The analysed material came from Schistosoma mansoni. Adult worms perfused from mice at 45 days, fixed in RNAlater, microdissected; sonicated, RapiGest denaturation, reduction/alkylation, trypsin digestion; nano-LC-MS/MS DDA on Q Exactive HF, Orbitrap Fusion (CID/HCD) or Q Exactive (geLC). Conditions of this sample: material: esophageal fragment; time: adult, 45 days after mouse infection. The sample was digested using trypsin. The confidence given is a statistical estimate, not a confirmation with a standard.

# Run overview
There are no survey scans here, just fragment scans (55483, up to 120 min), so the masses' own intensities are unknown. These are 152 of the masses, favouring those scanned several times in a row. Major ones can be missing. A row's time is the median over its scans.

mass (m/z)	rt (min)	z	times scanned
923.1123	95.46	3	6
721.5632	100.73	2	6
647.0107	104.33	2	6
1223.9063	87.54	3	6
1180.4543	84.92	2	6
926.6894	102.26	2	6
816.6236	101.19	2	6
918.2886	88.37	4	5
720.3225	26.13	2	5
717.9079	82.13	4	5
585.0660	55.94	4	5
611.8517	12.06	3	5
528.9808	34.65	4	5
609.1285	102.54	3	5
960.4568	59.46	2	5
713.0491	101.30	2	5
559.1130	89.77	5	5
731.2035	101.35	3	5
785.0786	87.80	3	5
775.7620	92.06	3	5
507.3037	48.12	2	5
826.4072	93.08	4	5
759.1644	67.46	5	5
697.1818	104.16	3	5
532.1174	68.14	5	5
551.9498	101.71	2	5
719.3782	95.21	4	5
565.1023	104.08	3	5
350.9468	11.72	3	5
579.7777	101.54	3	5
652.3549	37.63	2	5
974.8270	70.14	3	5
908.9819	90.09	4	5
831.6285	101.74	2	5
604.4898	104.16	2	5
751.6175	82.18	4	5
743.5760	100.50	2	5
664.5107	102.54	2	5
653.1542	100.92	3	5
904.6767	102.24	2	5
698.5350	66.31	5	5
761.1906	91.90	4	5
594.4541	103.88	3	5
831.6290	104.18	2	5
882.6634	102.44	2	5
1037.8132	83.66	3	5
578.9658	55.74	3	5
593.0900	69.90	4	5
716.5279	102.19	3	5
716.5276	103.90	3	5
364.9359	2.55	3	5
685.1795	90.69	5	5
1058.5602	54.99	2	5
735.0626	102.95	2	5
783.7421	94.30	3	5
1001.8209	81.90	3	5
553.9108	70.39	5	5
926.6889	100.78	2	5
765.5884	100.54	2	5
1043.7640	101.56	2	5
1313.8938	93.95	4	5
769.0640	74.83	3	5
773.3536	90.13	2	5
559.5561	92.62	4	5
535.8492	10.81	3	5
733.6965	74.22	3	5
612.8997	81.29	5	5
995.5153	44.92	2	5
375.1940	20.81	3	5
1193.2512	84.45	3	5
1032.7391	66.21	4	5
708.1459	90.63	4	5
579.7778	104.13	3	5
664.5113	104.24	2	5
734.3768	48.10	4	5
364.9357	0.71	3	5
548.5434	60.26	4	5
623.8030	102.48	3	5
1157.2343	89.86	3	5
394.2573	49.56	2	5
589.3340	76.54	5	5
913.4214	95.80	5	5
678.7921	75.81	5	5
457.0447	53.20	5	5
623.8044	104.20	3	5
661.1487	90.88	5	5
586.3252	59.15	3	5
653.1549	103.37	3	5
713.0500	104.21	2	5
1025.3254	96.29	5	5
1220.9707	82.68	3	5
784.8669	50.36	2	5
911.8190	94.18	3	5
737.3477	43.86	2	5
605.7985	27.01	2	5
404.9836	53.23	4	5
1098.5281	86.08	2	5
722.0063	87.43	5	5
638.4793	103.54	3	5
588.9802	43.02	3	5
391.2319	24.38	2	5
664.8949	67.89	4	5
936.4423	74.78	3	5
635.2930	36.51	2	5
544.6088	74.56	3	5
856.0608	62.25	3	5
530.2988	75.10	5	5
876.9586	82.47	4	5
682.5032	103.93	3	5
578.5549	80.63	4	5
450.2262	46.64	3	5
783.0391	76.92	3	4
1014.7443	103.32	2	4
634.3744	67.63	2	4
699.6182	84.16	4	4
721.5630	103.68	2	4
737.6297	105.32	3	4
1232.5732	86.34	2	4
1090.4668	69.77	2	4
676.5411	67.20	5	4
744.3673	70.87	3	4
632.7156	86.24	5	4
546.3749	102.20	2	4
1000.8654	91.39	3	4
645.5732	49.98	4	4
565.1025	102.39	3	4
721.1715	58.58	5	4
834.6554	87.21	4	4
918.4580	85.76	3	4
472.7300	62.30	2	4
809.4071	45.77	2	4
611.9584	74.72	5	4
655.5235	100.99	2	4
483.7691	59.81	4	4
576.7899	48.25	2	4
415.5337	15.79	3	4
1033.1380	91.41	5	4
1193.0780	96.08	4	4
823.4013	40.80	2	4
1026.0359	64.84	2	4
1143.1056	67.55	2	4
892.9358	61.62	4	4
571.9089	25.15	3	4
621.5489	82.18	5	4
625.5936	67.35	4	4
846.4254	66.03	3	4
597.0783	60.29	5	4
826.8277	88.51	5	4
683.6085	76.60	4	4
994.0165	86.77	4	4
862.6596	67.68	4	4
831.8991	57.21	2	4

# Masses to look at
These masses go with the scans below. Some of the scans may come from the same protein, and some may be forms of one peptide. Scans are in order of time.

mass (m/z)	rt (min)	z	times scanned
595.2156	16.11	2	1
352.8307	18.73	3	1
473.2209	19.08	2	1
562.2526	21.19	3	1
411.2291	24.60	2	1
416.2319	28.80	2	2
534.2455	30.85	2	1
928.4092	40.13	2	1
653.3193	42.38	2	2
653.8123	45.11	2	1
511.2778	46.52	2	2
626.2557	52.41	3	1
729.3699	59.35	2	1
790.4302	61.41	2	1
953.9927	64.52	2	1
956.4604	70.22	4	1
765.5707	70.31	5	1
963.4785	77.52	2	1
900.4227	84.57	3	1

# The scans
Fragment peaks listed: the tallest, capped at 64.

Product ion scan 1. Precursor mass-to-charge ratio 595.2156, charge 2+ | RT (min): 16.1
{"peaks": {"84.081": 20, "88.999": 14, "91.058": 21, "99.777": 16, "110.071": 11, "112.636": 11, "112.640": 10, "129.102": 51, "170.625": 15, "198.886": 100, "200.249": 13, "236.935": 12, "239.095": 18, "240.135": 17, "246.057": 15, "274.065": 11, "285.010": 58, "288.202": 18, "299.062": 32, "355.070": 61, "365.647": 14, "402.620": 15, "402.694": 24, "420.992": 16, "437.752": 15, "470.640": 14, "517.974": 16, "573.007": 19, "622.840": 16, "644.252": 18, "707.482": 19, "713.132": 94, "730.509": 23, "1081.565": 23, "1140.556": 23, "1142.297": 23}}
Labelled peaks: none made
Best candidate: unidentified

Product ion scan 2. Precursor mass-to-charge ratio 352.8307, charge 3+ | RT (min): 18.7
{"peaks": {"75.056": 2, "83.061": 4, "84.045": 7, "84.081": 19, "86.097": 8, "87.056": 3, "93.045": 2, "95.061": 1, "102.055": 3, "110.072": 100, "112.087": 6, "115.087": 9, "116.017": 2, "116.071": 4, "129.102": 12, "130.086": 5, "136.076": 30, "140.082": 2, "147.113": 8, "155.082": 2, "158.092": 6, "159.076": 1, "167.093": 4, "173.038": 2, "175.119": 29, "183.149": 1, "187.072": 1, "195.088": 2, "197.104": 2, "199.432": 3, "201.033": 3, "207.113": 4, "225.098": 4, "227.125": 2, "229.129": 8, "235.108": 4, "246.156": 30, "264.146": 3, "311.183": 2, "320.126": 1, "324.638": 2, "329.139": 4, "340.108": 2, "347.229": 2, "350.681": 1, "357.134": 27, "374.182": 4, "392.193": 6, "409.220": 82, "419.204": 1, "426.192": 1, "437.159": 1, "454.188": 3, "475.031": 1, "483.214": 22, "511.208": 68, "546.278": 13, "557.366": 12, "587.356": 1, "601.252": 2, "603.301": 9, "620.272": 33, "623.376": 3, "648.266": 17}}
Labelled peaks: imm L/I (86.097) | imm R-NH3 (112.087) | b2-H2O (155.082) | y1-NH3 (158.092) | y1 (175.119) | y3-NH3 (392.193) | y3 (409.220) | a6 (620.272) | b6 (648.266)
Best candidate: TAIC[Carbamidomethyl]SDFSR
Est. probability: 0.70

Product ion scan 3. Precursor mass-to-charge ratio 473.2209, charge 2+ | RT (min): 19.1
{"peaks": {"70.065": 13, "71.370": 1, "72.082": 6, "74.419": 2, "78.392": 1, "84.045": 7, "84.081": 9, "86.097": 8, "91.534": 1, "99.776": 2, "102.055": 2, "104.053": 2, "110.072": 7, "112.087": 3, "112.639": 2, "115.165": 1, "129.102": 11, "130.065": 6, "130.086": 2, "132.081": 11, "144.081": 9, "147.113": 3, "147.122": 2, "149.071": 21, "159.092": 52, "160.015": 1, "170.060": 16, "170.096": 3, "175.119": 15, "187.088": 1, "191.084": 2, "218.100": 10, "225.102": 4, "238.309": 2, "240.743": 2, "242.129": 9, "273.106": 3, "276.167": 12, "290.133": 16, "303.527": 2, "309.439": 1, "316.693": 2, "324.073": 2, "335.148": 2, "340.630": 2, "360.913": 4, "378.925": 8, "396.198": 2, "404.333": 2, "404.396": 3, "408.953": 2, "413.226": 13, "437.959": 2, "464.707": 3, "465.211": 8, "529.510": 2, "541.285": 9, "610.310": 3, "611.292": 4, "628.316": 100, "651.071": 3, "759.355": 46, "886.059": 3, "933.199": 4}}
Labelled peaks: imm Q-NH3 (84.045) | imm M (104.053) | imm H (110.072) | imm R-NH3 (112.087) | imm W (159.092) | y1 (175.119) | y2 (276.167) | a2 (290.133) | y3-NH3 (396.198) | y3 (413.226) | precursor-NH3(2+) (464.707) | y4 (541.285) | y5-H2O (610.310) | y5-NH3 (611.292) | y5 (628.316) | y6 (759.355)
Best candidate: WMSQHTR
Est. probability: 0.99

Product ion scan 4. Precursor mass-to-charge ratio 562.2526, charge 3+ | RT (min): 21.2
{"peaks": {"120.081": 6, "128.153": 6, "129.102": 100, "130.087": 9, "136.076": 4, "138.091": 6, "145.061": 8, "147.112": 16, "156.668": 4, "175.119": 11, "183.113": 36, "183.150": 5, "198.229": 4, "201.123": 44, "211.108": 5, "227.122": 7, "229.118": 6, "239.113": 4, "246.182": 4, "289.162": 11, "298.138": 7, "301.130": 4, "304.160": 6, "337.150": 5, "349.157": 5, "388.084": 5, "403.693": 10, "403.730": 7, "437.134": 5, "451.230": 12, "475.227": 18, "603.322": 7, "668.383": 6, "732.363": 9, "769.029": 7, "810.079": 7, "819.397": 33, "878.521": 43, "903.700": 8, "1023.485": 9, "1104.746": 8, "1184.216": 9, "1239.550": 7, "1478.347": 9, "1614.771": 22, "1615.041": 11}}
Labelled peaks: imm F (120.081) | y1 (175.119) | a2 (201.123) | b2-H2O (211.108) | b2 (229.118) | y2 (289.162) | b3-H2O (298.138) | y4 (475.227) | y5 (603.322) | y6 (732.363) | y7 (819.397) | y9 (1023.485)
Best candidate: EVSGSSDGFSEKGENR
Est. probability: 0.99

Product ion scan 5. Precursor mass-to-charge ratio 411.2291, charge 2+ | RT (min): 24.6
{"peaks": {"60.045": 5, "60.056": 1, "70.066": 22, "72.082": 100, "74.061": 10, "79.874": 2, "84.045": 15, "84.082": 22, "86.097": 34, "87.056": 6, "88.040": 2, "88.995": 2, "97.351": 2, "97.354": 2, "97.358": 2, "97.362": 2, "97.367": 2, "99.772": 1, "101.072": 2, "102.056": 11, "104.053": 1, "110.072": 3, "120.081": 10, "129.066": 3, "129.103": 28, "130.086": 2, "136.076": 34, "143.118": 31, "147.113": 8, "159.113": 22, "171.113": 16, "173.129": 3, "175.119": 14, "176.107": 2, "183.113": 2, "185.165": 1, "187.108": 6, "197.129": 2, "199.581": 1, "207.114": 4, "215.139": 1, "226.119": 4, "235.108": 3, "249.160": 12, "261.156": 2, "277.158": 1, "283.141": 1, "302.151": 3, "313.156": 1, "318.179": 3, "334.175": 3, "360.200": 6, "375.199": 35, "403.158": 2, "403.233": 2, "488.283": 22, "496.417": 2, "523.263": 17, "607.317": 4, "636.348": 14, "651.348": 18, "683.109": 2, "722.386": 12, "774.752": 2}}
Labelled peaks: imm V (72.082) | imm K-NH3 (84.082) | imm L/I (86.097) | imm N (87.056) | y1-H2O (129.103) | y1-NH3 (130.086) | imm Y (136.076) | a2 (143.118) | y1 (147.113) | b2 (171.113) | internal AY-CO (207.114) | internal AY (235.108) | internal YI-CO (249.160) | y2 (261.156) | internal YI (277.158) | y3 (318.179) | b3 (334.175) | y4 (375.199) | y5 (488.283) | y6 (651.348) | y7 (722.386)
Best candidate: VAYIGGNK
Est. probability: 0.99

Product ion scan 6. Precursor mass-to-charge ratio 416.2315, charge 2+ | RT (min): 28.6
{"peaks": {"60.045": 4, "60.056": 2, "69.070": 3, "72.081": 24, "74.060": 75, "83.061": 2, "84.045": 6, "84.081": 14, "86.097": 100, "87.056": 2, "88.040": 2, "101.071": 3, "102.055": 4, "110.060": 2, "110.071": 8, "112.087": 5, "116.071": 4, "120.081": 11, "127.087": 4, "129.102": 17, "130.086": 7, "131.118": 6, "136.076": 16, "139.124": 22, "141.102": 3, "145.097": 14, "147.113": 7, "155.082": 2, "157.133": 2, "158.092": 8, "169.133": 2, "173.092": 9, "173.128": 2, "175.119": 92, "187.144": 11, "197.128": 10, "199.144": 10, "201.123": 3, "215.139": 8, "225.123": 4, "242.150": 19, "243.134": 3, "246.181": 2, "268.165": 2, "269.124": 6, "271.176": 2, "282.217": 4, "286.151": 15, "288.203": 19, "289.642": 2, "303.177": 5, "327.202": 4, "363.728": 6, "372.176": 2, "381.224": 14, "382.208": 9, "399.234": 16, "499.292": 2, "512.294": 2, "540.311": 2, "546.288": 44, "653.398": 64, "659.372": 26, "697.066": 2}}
Labelled peaks: imm T (74.060) | imm E-H2O (84.045) | imm L/I (86.097) | imm E (102.055) | imm R-NH3 (112.087) | a2 (145.097) | b2-H2O (155.082) | y1-NH3 (158.092) | b2 (173.092) | y1 (175.119) | internal TI-CO (187.144) | internal TI-H2O (197.128) | internal TI (215.139) | internal IE-H2O (225.123) | internal IE (243.134) | b3-H2O (268.165) | y2-NH3 (271.176) | y2 (288.203) | internal IEE (372.176) | y3-H2O (399.234) | y4 (546.288) | y5 (659.372)
Best candidate: ATIEEIR
Est. probability: 0.90

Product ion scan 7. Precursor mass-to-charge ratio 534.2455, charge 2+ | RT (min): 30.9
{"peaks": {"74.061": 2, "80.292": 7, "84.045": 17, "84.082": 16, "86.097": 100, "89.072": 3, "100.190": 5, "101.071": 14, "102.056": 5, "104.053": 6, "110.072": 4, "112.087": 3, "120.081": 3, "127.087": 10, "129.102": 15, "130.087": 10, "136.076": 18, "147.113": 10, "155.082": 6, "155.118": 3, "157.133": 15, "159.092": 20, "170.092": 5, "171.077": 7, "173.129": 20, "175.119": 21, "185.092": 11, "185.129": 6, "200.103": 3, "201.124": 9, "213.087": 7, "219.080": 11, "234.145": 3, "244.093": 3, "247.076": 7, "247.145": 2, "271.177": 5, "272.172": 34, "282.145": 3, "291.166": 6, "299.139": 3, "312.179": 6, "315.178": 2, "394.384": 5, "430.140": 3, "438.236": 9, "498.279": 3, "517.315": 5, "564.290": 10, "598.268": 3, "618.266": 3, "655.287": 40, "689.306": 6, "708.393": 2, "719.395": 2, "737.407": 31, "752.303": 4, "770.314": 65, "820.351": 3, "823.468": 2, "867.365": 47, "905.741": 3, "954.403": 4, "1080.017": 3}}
Labelled peaks: imm K-NH3 (84.082) | imm L/I (86.097) | imm F (120.081) | y1-H2O (129.102) | y1-NH3 (130.087) | y1 (147.113) | a2 (173.129) | internal SP (185.092) | b2 (201.124) | internal PD (213.087) | y2 (234.145) | y3 (291.166) | internal PDGC[Carbamidomethyl] (430.140) | y4 (438.236) | y5 (598.268) | y6 (655.287) | y7-H2O (752.303) | y7 (770.314) | y8 (867.365) | y9 (954.403)
Best candidate: LSPDGC[Carbamidomethyl]FGSK
Est. probability: 0.99

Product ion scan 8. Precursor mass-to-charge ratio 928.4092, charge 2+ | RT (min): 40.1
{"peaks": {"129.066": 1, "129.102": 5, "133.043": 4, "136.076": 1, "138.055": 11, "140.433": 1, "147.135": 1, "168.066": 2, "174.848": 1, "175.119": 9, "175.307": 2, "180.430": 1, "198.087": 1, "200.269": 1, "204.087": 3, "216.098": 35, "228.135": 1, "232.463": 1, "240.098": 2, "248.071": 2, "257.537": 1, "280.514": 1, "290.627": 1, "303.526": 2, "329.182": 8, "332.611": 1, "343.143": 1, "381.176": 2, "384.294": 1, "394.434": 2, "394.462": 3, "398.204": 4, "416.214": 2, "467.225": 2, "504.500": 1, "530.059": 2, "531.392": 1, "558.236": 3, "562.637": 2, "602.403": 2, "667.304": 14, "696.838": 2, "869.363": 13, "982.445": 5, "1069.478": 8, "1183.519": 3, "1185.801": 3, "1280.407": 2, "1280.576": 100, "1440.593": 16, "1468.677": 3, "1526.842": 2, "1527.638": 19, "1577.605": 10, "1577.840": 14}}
Labelled peaks: imm C(cam) (133.043) | imm Y (136.076) | y1 (175.119) | b2-H2O (198.087) | b2 (216.098) | internal NL (228.135) | internal SC[Carbamidomethyl] (248.071) | b3 (329.182) | b4-H2O (398.204) | b4 (416.214) | y3 (467.225) | b5-H2O (558.236) | y5 (667.304) | y7 (869.363) | y8 (982.445) | y9 (1069.478) | y10 (1183.519) | y11 (1280.576) | y12 (1440.593) | y13 (1527.638)
Best candidate: TNLSC[Carbamidomethyl]PNSLSDAEYER
Est. probability: 0.99

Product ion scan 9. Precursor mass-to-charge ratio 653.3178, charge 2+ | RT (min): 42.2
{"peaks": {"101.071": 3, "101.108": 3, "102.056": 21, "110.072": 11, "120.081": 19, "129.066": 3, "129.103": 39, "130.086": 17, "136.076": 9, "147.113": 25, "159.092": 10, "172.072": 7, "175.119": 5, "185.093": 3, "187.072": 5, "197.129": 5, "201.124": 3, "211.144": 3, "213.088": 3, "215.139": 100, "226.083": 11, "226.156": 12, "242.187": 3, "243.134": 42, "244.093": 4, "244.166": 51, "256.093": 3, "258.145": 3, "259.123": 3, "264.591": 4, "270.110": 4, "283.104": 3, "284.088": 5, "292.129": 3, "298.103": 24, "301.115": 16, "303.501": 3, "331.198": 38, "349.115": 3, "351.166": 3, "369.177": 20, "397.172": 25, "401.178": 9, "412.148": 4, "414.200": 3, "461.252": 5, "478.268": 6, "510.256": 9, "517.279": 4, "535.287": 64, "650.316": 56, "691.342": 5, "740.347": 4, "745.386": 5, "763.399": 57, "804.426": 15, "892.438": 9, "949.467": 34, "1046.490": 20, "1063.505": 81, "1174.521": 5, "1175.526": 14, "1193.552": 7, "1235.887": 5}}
Labelled peaks: imm K (101.108) | imm E (102.056) | imm F (120.081) | y1-H2O (129.103) | y1-NH3 (130.086) | y1 (147.113) | internal NG (172.072) | internal SP (185.093) | internal GE (187.072) | a2 (215.139) | internal EN-H2O (226.083) | y2-H2O (226.156) | b2 (243.134) | internal EN (244.093) | y2 (244.166) | internal ENG-H2O (283.104) | internal GFS (292.129) | internal ENG (301.115) | y3 (331.198) | b4-NH3 (397.172) | b4 (414.200) | y4 (478.268) | y5-H2O (517.279) | y5 (535.287) | y6 (650.316) | y7-H2O (745.386) | y7 (763.399) | y8 (892.438) | y9 (949.467) | y10 (1063.505) | y11-NH3 (1175.526)
Best candidate: IENGELDGFSPK
Est. probability: 0.99

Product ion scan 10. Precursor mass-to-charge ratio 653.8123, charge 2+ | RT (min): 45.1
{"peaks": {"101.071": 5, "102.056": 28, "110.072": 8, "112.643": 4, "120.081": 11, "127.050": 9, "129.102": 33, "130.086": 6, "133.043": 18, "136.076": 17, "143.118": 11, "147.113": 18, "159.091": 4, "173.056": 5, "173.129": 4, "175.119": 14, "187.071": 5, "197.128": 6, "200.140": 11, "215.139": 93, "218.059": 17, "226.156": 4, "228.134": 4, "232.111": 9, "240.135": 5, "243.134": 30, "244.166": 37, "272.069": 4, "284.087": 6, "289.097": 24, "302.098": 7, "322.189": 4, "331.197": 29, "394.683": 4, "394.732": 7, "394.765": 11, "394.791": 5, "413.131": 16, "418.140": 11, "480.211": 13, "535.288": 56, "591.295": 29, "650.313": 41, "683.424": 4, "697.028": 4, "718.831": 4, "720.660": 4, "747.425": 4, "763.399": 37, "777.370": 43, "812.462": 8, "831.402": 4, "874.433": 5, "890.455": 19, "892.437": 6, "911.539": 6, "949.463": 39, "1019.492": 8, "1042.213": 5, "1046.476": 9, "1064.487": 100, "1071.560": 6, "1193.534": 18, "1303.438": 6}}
Compared with scan 9, the neutral mass is about 0.99 Da heavier. Recurring here: scan 9's y1, y2, y3, y5, y6, y7, y8 and y9. Shifted by that mass: that scan's y10 to 1064.487.
Labelled peaks: imm E (102.056) | imm F (120.081) | y1-H2O (129.102) | y1-NH3 (130.086) | y1 (147.113) | internal N[Deamidated]G (173.056) | internal GE (187.071) | a2 (215.139) | y2-H2O (226.156) | b2 (243.134) | y2 (244.166) | internal EN[Deamidated]G-H2O (284.087) | internal EN[Deamidated]G (302.098) | y3 (331.197) | y5 (535.288) | y6 (650.313) | y7 (763.399) | y8-H2O (874.433) | y8 (892.437) | y9 (949.463) | y10-H2O (1046.476) | y10 (1064.487) | y11 (1193.534)
Best candidate: IEN[Deamidated]GELDGFSPK
Est. probability: 0.99

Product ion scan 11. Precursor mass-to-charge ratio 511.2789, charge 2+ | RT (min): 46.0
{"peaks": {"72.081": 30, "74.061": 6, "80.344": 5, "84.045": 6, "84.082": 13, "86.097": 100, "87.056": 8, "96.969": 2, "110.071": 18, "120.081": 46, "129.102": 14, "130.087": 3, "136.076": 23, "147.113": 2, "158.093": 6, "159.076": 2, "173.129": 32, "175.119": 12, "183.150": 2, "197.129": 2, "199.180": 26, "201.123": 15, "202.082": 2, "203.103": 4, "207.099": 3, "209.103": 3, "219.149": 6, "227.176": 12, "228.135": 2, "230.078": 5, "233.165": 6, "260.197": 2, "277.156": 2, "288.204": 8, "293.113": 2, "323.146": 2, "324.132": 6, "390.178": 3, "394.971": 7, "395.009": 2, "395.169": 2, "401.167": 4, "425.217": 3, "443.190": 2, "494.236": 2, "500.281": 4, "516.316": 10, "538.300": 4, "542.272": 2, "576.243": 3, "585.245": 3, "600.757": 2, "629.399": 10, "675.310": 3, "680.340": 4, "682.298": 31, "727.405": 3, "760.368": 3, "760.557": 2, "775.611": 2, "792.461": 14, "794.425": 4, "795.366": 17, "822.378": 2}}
Labelled peaks: imm L/I (86.097) | imm Y (136.076) | y1-NH3 (158.093) | y1 (175.119) | a2 (199.180) | b2 (227.176) | y4 (585.245) | y5 (682.298)
Best candidate: LLIPYSC[Carbamidomethyl]R
Est. probability: 0.90

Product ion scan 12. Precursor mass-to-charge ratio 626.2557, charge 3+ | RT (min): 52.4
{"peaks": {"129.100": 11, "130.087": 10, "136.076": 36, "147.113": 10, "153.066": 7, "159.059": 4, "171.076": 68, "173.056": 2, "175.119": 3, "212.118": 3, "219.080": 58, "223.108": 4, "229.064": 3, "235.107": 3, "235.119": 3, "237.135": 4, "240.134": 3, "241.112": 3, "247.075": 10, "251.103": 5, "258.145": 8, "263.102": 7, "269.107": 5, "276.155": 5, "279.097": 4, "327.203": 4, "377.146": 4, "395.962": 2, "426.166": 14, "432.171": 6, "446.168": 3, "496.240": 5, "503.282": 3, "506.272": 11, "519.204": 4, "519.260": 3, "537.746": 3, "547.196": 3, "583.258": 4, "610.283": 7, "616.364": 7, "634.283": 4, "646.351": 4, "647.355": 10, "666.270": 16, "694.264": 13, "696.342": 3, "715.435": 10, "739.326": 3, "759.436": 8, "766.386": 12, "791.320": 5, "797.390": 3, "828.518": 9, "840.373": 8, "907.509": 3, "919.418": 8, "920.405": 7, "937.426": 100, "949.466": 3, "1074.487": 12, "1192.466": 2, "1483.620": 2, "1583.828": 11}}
Labelled peaks: y1-NH3 (130.087) | imm Y (136.076) | y1 (147.113) | a2 (219.080) | b2-H2O (229.064) | internal FD-CO (235.107) | internal HP (235.119) | internal MH-CO (241.112) | b2 (247.075) | internal DY-CO (251.103) | y2-H2O (258.145) | internal FD (263.102) | internal MH (269.107) | y2 (276.155) | internal DY (279.097) | internal FDY (426.166) | internal YMH (432.171) | y4 (496.240) | y9(2+) (537.746) | internal DYMH (547.196) | y5 (610.283) | y6 (739.326) | y7 (840.373) | y8-H2O (919.418) | y8-NH3 (920.405) | y8 (937.426) | y9 (1074.487) | y12 (1483.620)
Best candidate: DMFDYMHPTENGYEK
Est. probability: 0.99
Apparently also in the isolation window: GDSYIVLNIEK [z=2] - b2 (173.056) | y4 (503.282) | y5 (616.364) | y6 (715.435) | y7 (828.518)

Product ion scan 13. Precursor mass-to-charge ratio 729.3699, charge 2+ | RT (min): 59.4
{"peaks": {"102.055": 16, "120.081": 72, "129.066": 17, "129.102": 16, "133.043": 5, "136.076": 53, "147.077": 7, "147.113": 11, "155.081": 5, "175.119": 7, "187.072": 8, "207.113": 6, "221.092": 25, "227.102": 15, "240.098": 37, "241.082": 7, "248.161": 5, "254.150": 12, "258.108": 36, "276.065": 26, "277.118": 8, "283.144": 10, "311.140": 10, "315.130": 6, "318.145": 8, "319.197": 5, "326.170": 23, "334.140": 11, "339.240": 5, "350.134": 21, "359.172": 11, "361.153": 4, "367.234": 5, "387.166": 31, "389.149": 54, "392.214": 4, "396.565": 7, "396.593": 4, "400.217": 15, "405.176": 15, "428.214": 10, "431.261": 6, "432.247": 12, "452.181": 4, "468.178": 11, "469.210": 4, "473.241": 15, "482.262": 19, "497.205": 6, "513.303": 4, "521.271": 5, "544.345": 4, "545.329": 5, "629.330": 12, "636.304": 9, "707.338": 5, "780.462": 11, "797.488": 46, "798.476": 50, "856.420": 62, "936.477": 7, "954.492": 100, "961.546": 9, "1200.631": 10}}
Labelled peaks: a1 (102.055) | imm F (120.081) | y1-H2O (129.102) | imm Y (136.076) | y1 (147.113) | internal PE (227.102) | b2-H2O (240.098) | b2-NH3 (241.082) | y2 (248.161) | b2 (258.108) | internal FY-CO (283.144) | internal FY (311.140) | y3 (319.197) | internal VPE (326.170) | b3-H2O (387.166) | b3 (405.176) | internal FVPE (473.241) | y4 (482.262) | y5 (629.330) | internal PEVFY (636.304) | internal PEVFYA (707.338) | y8-H2O (936.477) | y8 (954.492) | y10 (1200.631)
Best candidate: EQFVPEVFYATK
Est. probability: 0.99

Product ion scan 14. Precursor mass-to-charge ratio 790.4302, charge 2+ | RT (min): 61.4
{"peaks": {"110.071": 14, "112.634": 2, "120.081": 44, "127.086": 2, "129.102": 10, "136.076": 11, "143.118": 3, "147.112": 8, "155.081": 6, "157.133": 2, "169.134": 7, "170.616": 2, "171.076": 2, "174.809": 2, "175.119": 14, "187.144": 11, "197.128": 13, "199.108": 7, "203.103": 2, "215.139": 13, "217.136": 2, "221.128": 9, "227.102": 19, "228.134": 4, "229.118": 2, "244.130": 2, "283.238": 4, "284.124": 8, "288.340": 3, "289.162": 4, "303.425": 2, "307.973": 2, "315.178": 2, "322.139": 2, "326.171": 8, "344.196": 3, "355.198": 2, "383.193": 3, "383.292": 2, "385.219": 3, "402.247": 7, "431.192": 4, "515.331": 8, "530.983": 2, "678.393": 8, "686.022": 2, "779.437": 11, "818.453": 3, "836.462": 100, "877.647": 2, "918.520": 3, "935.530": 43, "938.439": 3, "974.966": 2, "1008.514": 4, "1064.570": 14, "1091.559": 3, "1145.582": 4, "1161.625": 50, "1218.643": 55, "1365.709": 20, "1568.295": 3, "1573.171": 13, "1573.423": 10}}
Labelled peaks: imm F (120.081) | internal GP-CO (127.086) | imm Y (136.076) | internal GP (155.081) | y1 (175.119) | a2 (187.144) | b2-H2O (197.128) | internal PE-CO (199.108) | b2 (215.139) | internal PE (227.102) | internal IN (228.134) | internal EV (229.118) | internal GPE (284.124) | y2 (289.162) | internal GTY (322.139) | internal PEV (326.171) | b3-H2O (344.196) | internal GPEV (383.193) | y3-NH3 (385.219) | y3 (402.247) | internal FGPE (431.192) | y4 (515.331) | y5 (678.393) | y6 (779.437) | y7-H2O (818.453) | y7 (836.462) | y8 (935.530) | y9 (1064.570) | y10 (1161.625) | y11 (1218.643) | y12 (1365.709)
Best candidate: ITFGPEVGTYIINR
Est. probability: 0.99

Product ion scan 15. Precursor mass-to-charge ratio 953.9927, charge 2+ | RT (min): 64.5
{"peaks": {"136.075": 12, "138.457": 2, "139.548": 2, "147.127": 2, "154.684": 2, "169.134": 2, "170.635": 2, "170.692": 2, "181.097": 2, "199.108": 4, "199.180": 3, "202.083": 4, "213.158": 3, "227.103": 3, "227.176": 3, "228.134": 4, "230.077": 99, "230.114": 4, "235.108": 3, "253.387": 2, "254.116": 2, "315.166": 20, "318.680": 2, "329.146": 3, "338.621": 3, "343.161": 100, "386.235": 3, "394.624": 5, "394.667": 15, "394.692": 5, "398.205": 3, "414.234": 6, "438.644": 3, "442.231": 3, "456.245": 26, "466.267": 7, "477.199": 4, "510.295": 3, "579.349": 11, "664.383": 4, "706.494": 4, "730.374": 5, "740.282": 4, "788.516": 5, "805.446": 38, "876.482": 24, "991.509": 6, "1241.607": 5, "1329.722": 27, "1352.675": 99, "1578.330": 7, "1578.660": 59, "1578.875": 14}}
Labelled peaks: imm Y (136.075) | internal PT-H2O (181.097) | internal PT (199.108) | internal II-CO (199.180) | a2 (202.083) | internal IV (213.158) | internal PE (227.103) | internal II (227.176) | internal NI (228.134) | b2 (230.077) | a3 (315.166) | b3 (343.161) | b4 (456.245) | y4 (466.267) | internal PTYD (477.199) | y5 (579.349) | y7 (805.446) | y8 (876.482) | y9 (991.509) | y12 (1352.675)
Best candidate: DNIIVPTYDAPELGYVK
Est. probability: 0.99

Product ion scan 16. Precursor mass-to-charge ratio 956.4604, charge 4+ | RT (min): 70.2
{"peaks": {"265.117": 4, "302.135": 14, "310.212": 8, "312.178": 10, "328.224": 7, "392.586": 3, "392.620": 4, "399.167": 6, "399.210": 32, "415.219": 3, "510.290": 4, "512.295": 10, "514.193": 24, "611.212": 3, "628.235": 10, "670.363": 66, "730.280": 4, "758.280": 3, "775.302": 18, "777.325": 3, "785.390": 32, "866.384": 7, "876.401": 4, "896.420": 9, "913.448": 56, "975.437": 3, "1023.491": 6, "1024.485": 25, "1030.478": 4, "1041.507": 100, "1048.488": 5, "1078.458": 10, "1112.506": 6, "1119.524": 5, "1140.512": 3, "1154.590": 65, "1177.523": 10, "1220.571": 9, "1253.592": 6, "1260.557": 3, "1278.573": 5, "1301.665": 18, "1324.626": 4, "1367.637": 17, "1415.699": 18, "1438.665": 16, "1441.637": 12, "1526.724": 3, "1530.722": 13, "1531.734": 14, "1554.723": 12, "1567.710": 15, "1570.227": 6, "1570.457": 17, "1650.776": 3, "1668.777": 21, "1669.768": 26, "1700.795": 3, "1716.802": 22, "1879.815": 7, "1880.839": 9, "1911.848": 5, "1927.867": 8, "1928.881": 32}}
Labelled peaks: internal TY (265.117) | internal TEA (302.135) | b3-H2O (310.212) | y2 (312.178) | b3 (328.224) | internal PDW (399.167) | y3 (399.210) | internal LTEA (415.219) | b5-H2O (510.290) | y4 (512.295) | internal PDWD (514.193) | internal PDWDN (628.235) | y6 (670.363) | internal PDWDNF (775.302) | y7 (785.390) | y8-NH3 (896.420) | y8 (913.448) | y9-H2O (1023.491) | y9-NH3 (1024.485) | y9 (1041.507) | y10 (1154.590) | y11 (1301.665) | y12 (1415.699) | y13 (1530.722) | y13+i (1531.734) | b14-NH3 (1650.776) | y14 (1716.802) | y16-NH3 (1911.848) | y16 (1928.881)
Best candidate: LLTEAFTC[Carbamidomethyl]RPDVTYLNPDWDNFIQQDGTISHR
Est. probability: 0.90

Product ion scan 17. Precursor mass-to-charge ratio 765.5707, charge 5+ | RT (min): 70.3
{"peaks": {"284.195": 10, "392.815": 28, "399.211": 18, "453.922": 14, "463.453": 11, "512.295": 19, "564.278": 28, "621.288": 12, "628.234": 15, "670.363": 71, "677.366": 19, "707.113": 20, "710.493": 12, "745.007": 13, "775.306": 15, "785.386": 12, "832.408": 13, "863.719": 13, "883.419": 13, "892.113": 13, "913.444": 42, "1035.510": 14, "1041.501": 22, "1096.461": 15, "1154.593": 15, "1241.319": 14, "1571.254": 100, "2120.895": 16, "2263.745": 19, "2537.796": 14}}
Labelled peaks: y3 (399.211) | y4 (512.295) | internal PDWDN (628.234) | y6 (670.363) | internal PDWDNF (775.306) | y7 (785.386) | y8 (913.444) | y9 (1041.501) | y10 (1154.593)
Best candidate: LLTEAFTC[Carbamidomethyl]RPDVTYLNPDWDNFIQQDGTISHR selected as M+1
Est. probability: 0.55

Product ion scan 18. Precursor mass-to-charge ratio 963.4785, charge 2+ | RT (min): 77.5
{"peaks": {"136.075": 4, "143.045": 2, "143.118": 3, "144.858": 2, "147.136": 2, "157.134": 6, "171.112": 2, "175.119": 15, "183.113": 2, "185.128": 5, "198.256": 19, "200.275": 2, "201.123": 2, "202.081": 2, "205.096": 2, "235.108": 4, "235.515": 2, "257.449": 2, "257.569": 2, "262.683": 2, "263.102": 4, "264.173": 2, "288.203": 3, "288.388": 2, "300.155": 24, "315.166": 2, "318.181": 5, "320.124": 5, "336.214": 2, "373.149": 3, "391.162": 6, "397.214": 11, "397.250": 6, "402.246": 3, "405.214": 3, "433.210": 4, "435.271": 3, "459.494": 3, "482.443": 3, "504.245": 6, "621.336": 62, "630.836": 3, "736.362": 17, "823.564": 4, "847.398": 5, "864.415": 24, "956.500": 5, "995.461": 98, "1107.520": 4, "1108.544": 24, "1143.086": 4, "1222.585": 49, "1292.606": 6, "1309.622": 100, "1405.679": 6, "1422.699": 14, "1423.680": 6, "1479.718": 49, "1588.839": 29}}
Labelled peaks: internal GL-CO (143.118) | a2 (157.134) | internal GL (171.112) | y1 (175.119) | internal LS-H2O (183.113) | b2 (185.128) | internal LS (201.123) | internal SN (202.081) | internal FG (205.096) | internal DF-CO (235.108) | internal DF (263.102) | y2 (288.203) | b3 (300.155) | internal LSN (315.166) | internal FGL (318.181) | internal DFG (320.124) | internal ADFG (391.162) | internal FGLS (405.214) | internal DFGL (433.210) | y3 (435.271) | b5 (504.245) | y5 (621.336) | y6 (736.362) | y7-NH3 (847.398) | y7 (864.415) | y8 (995.461) | y9 (1108.544) | y10 (1222.585) | y11 (1309.622) | y12-NH3 (1405.679) | y12 (1422.699) | y13 (1479.718)
Best candidate: IADFGLSNIMQDGEFLR
Est. probability: 0.99

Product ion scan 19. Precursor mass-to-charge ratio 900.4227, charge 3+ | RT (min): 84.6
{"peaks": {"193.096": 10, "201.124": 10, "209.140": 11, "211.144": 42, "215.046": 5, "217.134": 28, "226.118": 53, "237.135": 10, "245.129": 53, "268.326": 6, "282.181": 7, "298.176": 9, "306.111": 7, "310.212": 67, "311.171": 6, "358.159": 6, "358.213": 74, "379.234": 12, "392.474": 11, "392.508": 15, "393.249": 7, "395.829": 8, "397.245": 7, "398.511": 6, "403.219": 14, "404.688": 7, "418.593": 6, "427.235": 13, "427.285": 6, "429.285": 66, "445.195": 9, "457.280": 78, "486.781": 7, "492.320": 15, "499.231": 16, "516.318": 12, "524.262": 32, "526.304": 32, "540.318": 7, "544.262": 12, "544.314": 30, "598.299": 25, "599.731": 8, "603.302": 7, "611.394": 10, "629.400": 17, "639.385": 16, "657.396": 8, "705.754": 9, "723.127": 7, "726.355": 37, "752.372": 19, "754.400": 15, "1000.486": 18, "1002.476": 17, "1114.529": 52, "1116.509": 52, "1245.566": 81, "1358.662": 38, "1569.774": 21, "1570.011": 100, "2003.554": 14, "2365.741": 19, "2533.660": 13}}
Labelled peaks: a2 (209.140) | b2 (237.135) | b4 (499.231) | y3 (524.262) | b5 (598.299) | b6 (726.355) | y5 (752.372) | y7 (1000.486) | b8 (1002.476) | y8 (1114.529) | b9 (1116.509) | y9 (1245.566) | y10 (1358.662)
Best candidate: HVDFVQFENPQLMNTFLDYWR
Est. probability: 0.90

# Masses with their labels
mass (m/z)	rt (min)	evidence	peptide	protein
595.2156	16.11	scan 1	unknown	-
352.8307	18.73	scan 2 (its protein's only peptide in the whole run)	TAIC[Carbamidomethyl]SDFSR (uncertain)	Zinc finger CCCH domain-containing protein 3 (G4M0Z6), if the peptide is right (rests on one peptide)
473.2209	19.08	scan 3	WMSQHTR	Putative platelet-activating factor acetylhydrolase ib (A0A3Q0KHP9)
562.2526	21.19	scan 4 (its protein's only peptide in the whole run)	EVSGSSDGFSEKGENR	Protein phosphatase 1 regulatory subunit 14B (A0A3Q0KD16) (rests on one peptide)
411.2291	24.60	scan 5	VAYIGGNK	T-cell immunomodulatory protein (A0A3Q0KUC6)
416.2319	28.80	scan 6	ATIEEIR	non-specific serine/threonine protein kinase (A0A3G6V9T0)
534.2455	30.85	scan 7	LSPDGC[Carbamidomethyl]FGSK	Nuclear protein localization, putative (C4Q7T4)
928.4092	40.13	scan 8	TNLSC[Carbamidomethyl]PNSLSDAEYER	ferroxidase (G4M097)
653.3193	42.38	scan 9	IENGELDGFSPK	Putative platelet-activating factor acetylhydrolase ib (A0A3Q0KHP9)
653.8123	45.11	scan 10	IEN[Deamidated]GELDGFSPK	Putative platelet-activating factor acetylhydrolase ib (A0A3Q0KHP9)
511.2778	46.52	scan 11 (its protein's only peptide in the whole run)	LLIPYSC[Carbamidomethyl]R	Tetraspanin, putative (A0A3Q0KJL9) (rests on one peptide)
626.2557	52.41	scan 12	DMFDYMHPTENGYEK	Putative platelet-activating factor acetylhydrolase ib (A0A3Q0KHP9)
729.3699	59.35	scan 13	EQFVPEVFYATK	Nuclear protein localization, putative (C4Q7T4)
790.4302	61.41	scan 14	ITFGPEVGTYIINR	ferroxidase (G4M097)
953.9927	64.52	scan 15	DNIIVPTYDAPELGYVK	Nuclear protein localization, putative (C4Q7T4)
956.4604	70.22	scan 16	LLTEAFTC[Carbamidomethyl]RPDVTYLNPDWDNFIQQDGTISHR	Putative platelet-activating factor acetylhydrolase ib (A0A3Q0KHP9)
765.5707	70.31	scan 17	LLTEAFTC[Carbamidomethyl]RPDVTYLNPDWDNFIQQDGTISHR selected as M+1 (uncertain)	Putative platelet-activating factor acetylhydrolase ib (A0A3Q0KHP9), if the peptide is right
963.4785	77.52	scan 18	IADFGLSNIMQDGEFLR	non-specific serine/threonine protein kinase (A0A3G6V9T0)
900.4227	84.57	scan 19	HVDFVQFENPQLMNTFLDYWR	Nuclear protein localization, putative (C4Q7T4)

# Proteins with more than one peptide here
- Scans 3, 9, 10, 12 and 16: 4 peptides of Putative platelet-activating factor acetylhydrolase ib (A0A3Q0KHP9). These scans cover residues 18-24, 79-90 and 153-199 of its 228 residues. Scan 17 may belong here too.
- Scans 6 and 18: 2 peptides of non-specific serine/threonine protein kinase (A0A3G6V9T0). These scans cover residues 159-175 and 261-267 of its 651 residues.
- Scans 7, 13, 15 and 19: 4 peptides of Nuclear protein localization, putative (C4Q7T4). These scans cover residues 226-246, 369-378, 409-425 and 430-441 of its 692 residues.
- Scans 8 and 14: 2 peptides of ferroxidase (G4M097). These scans cover residues 39-54 and 91-104 of its 161 residues.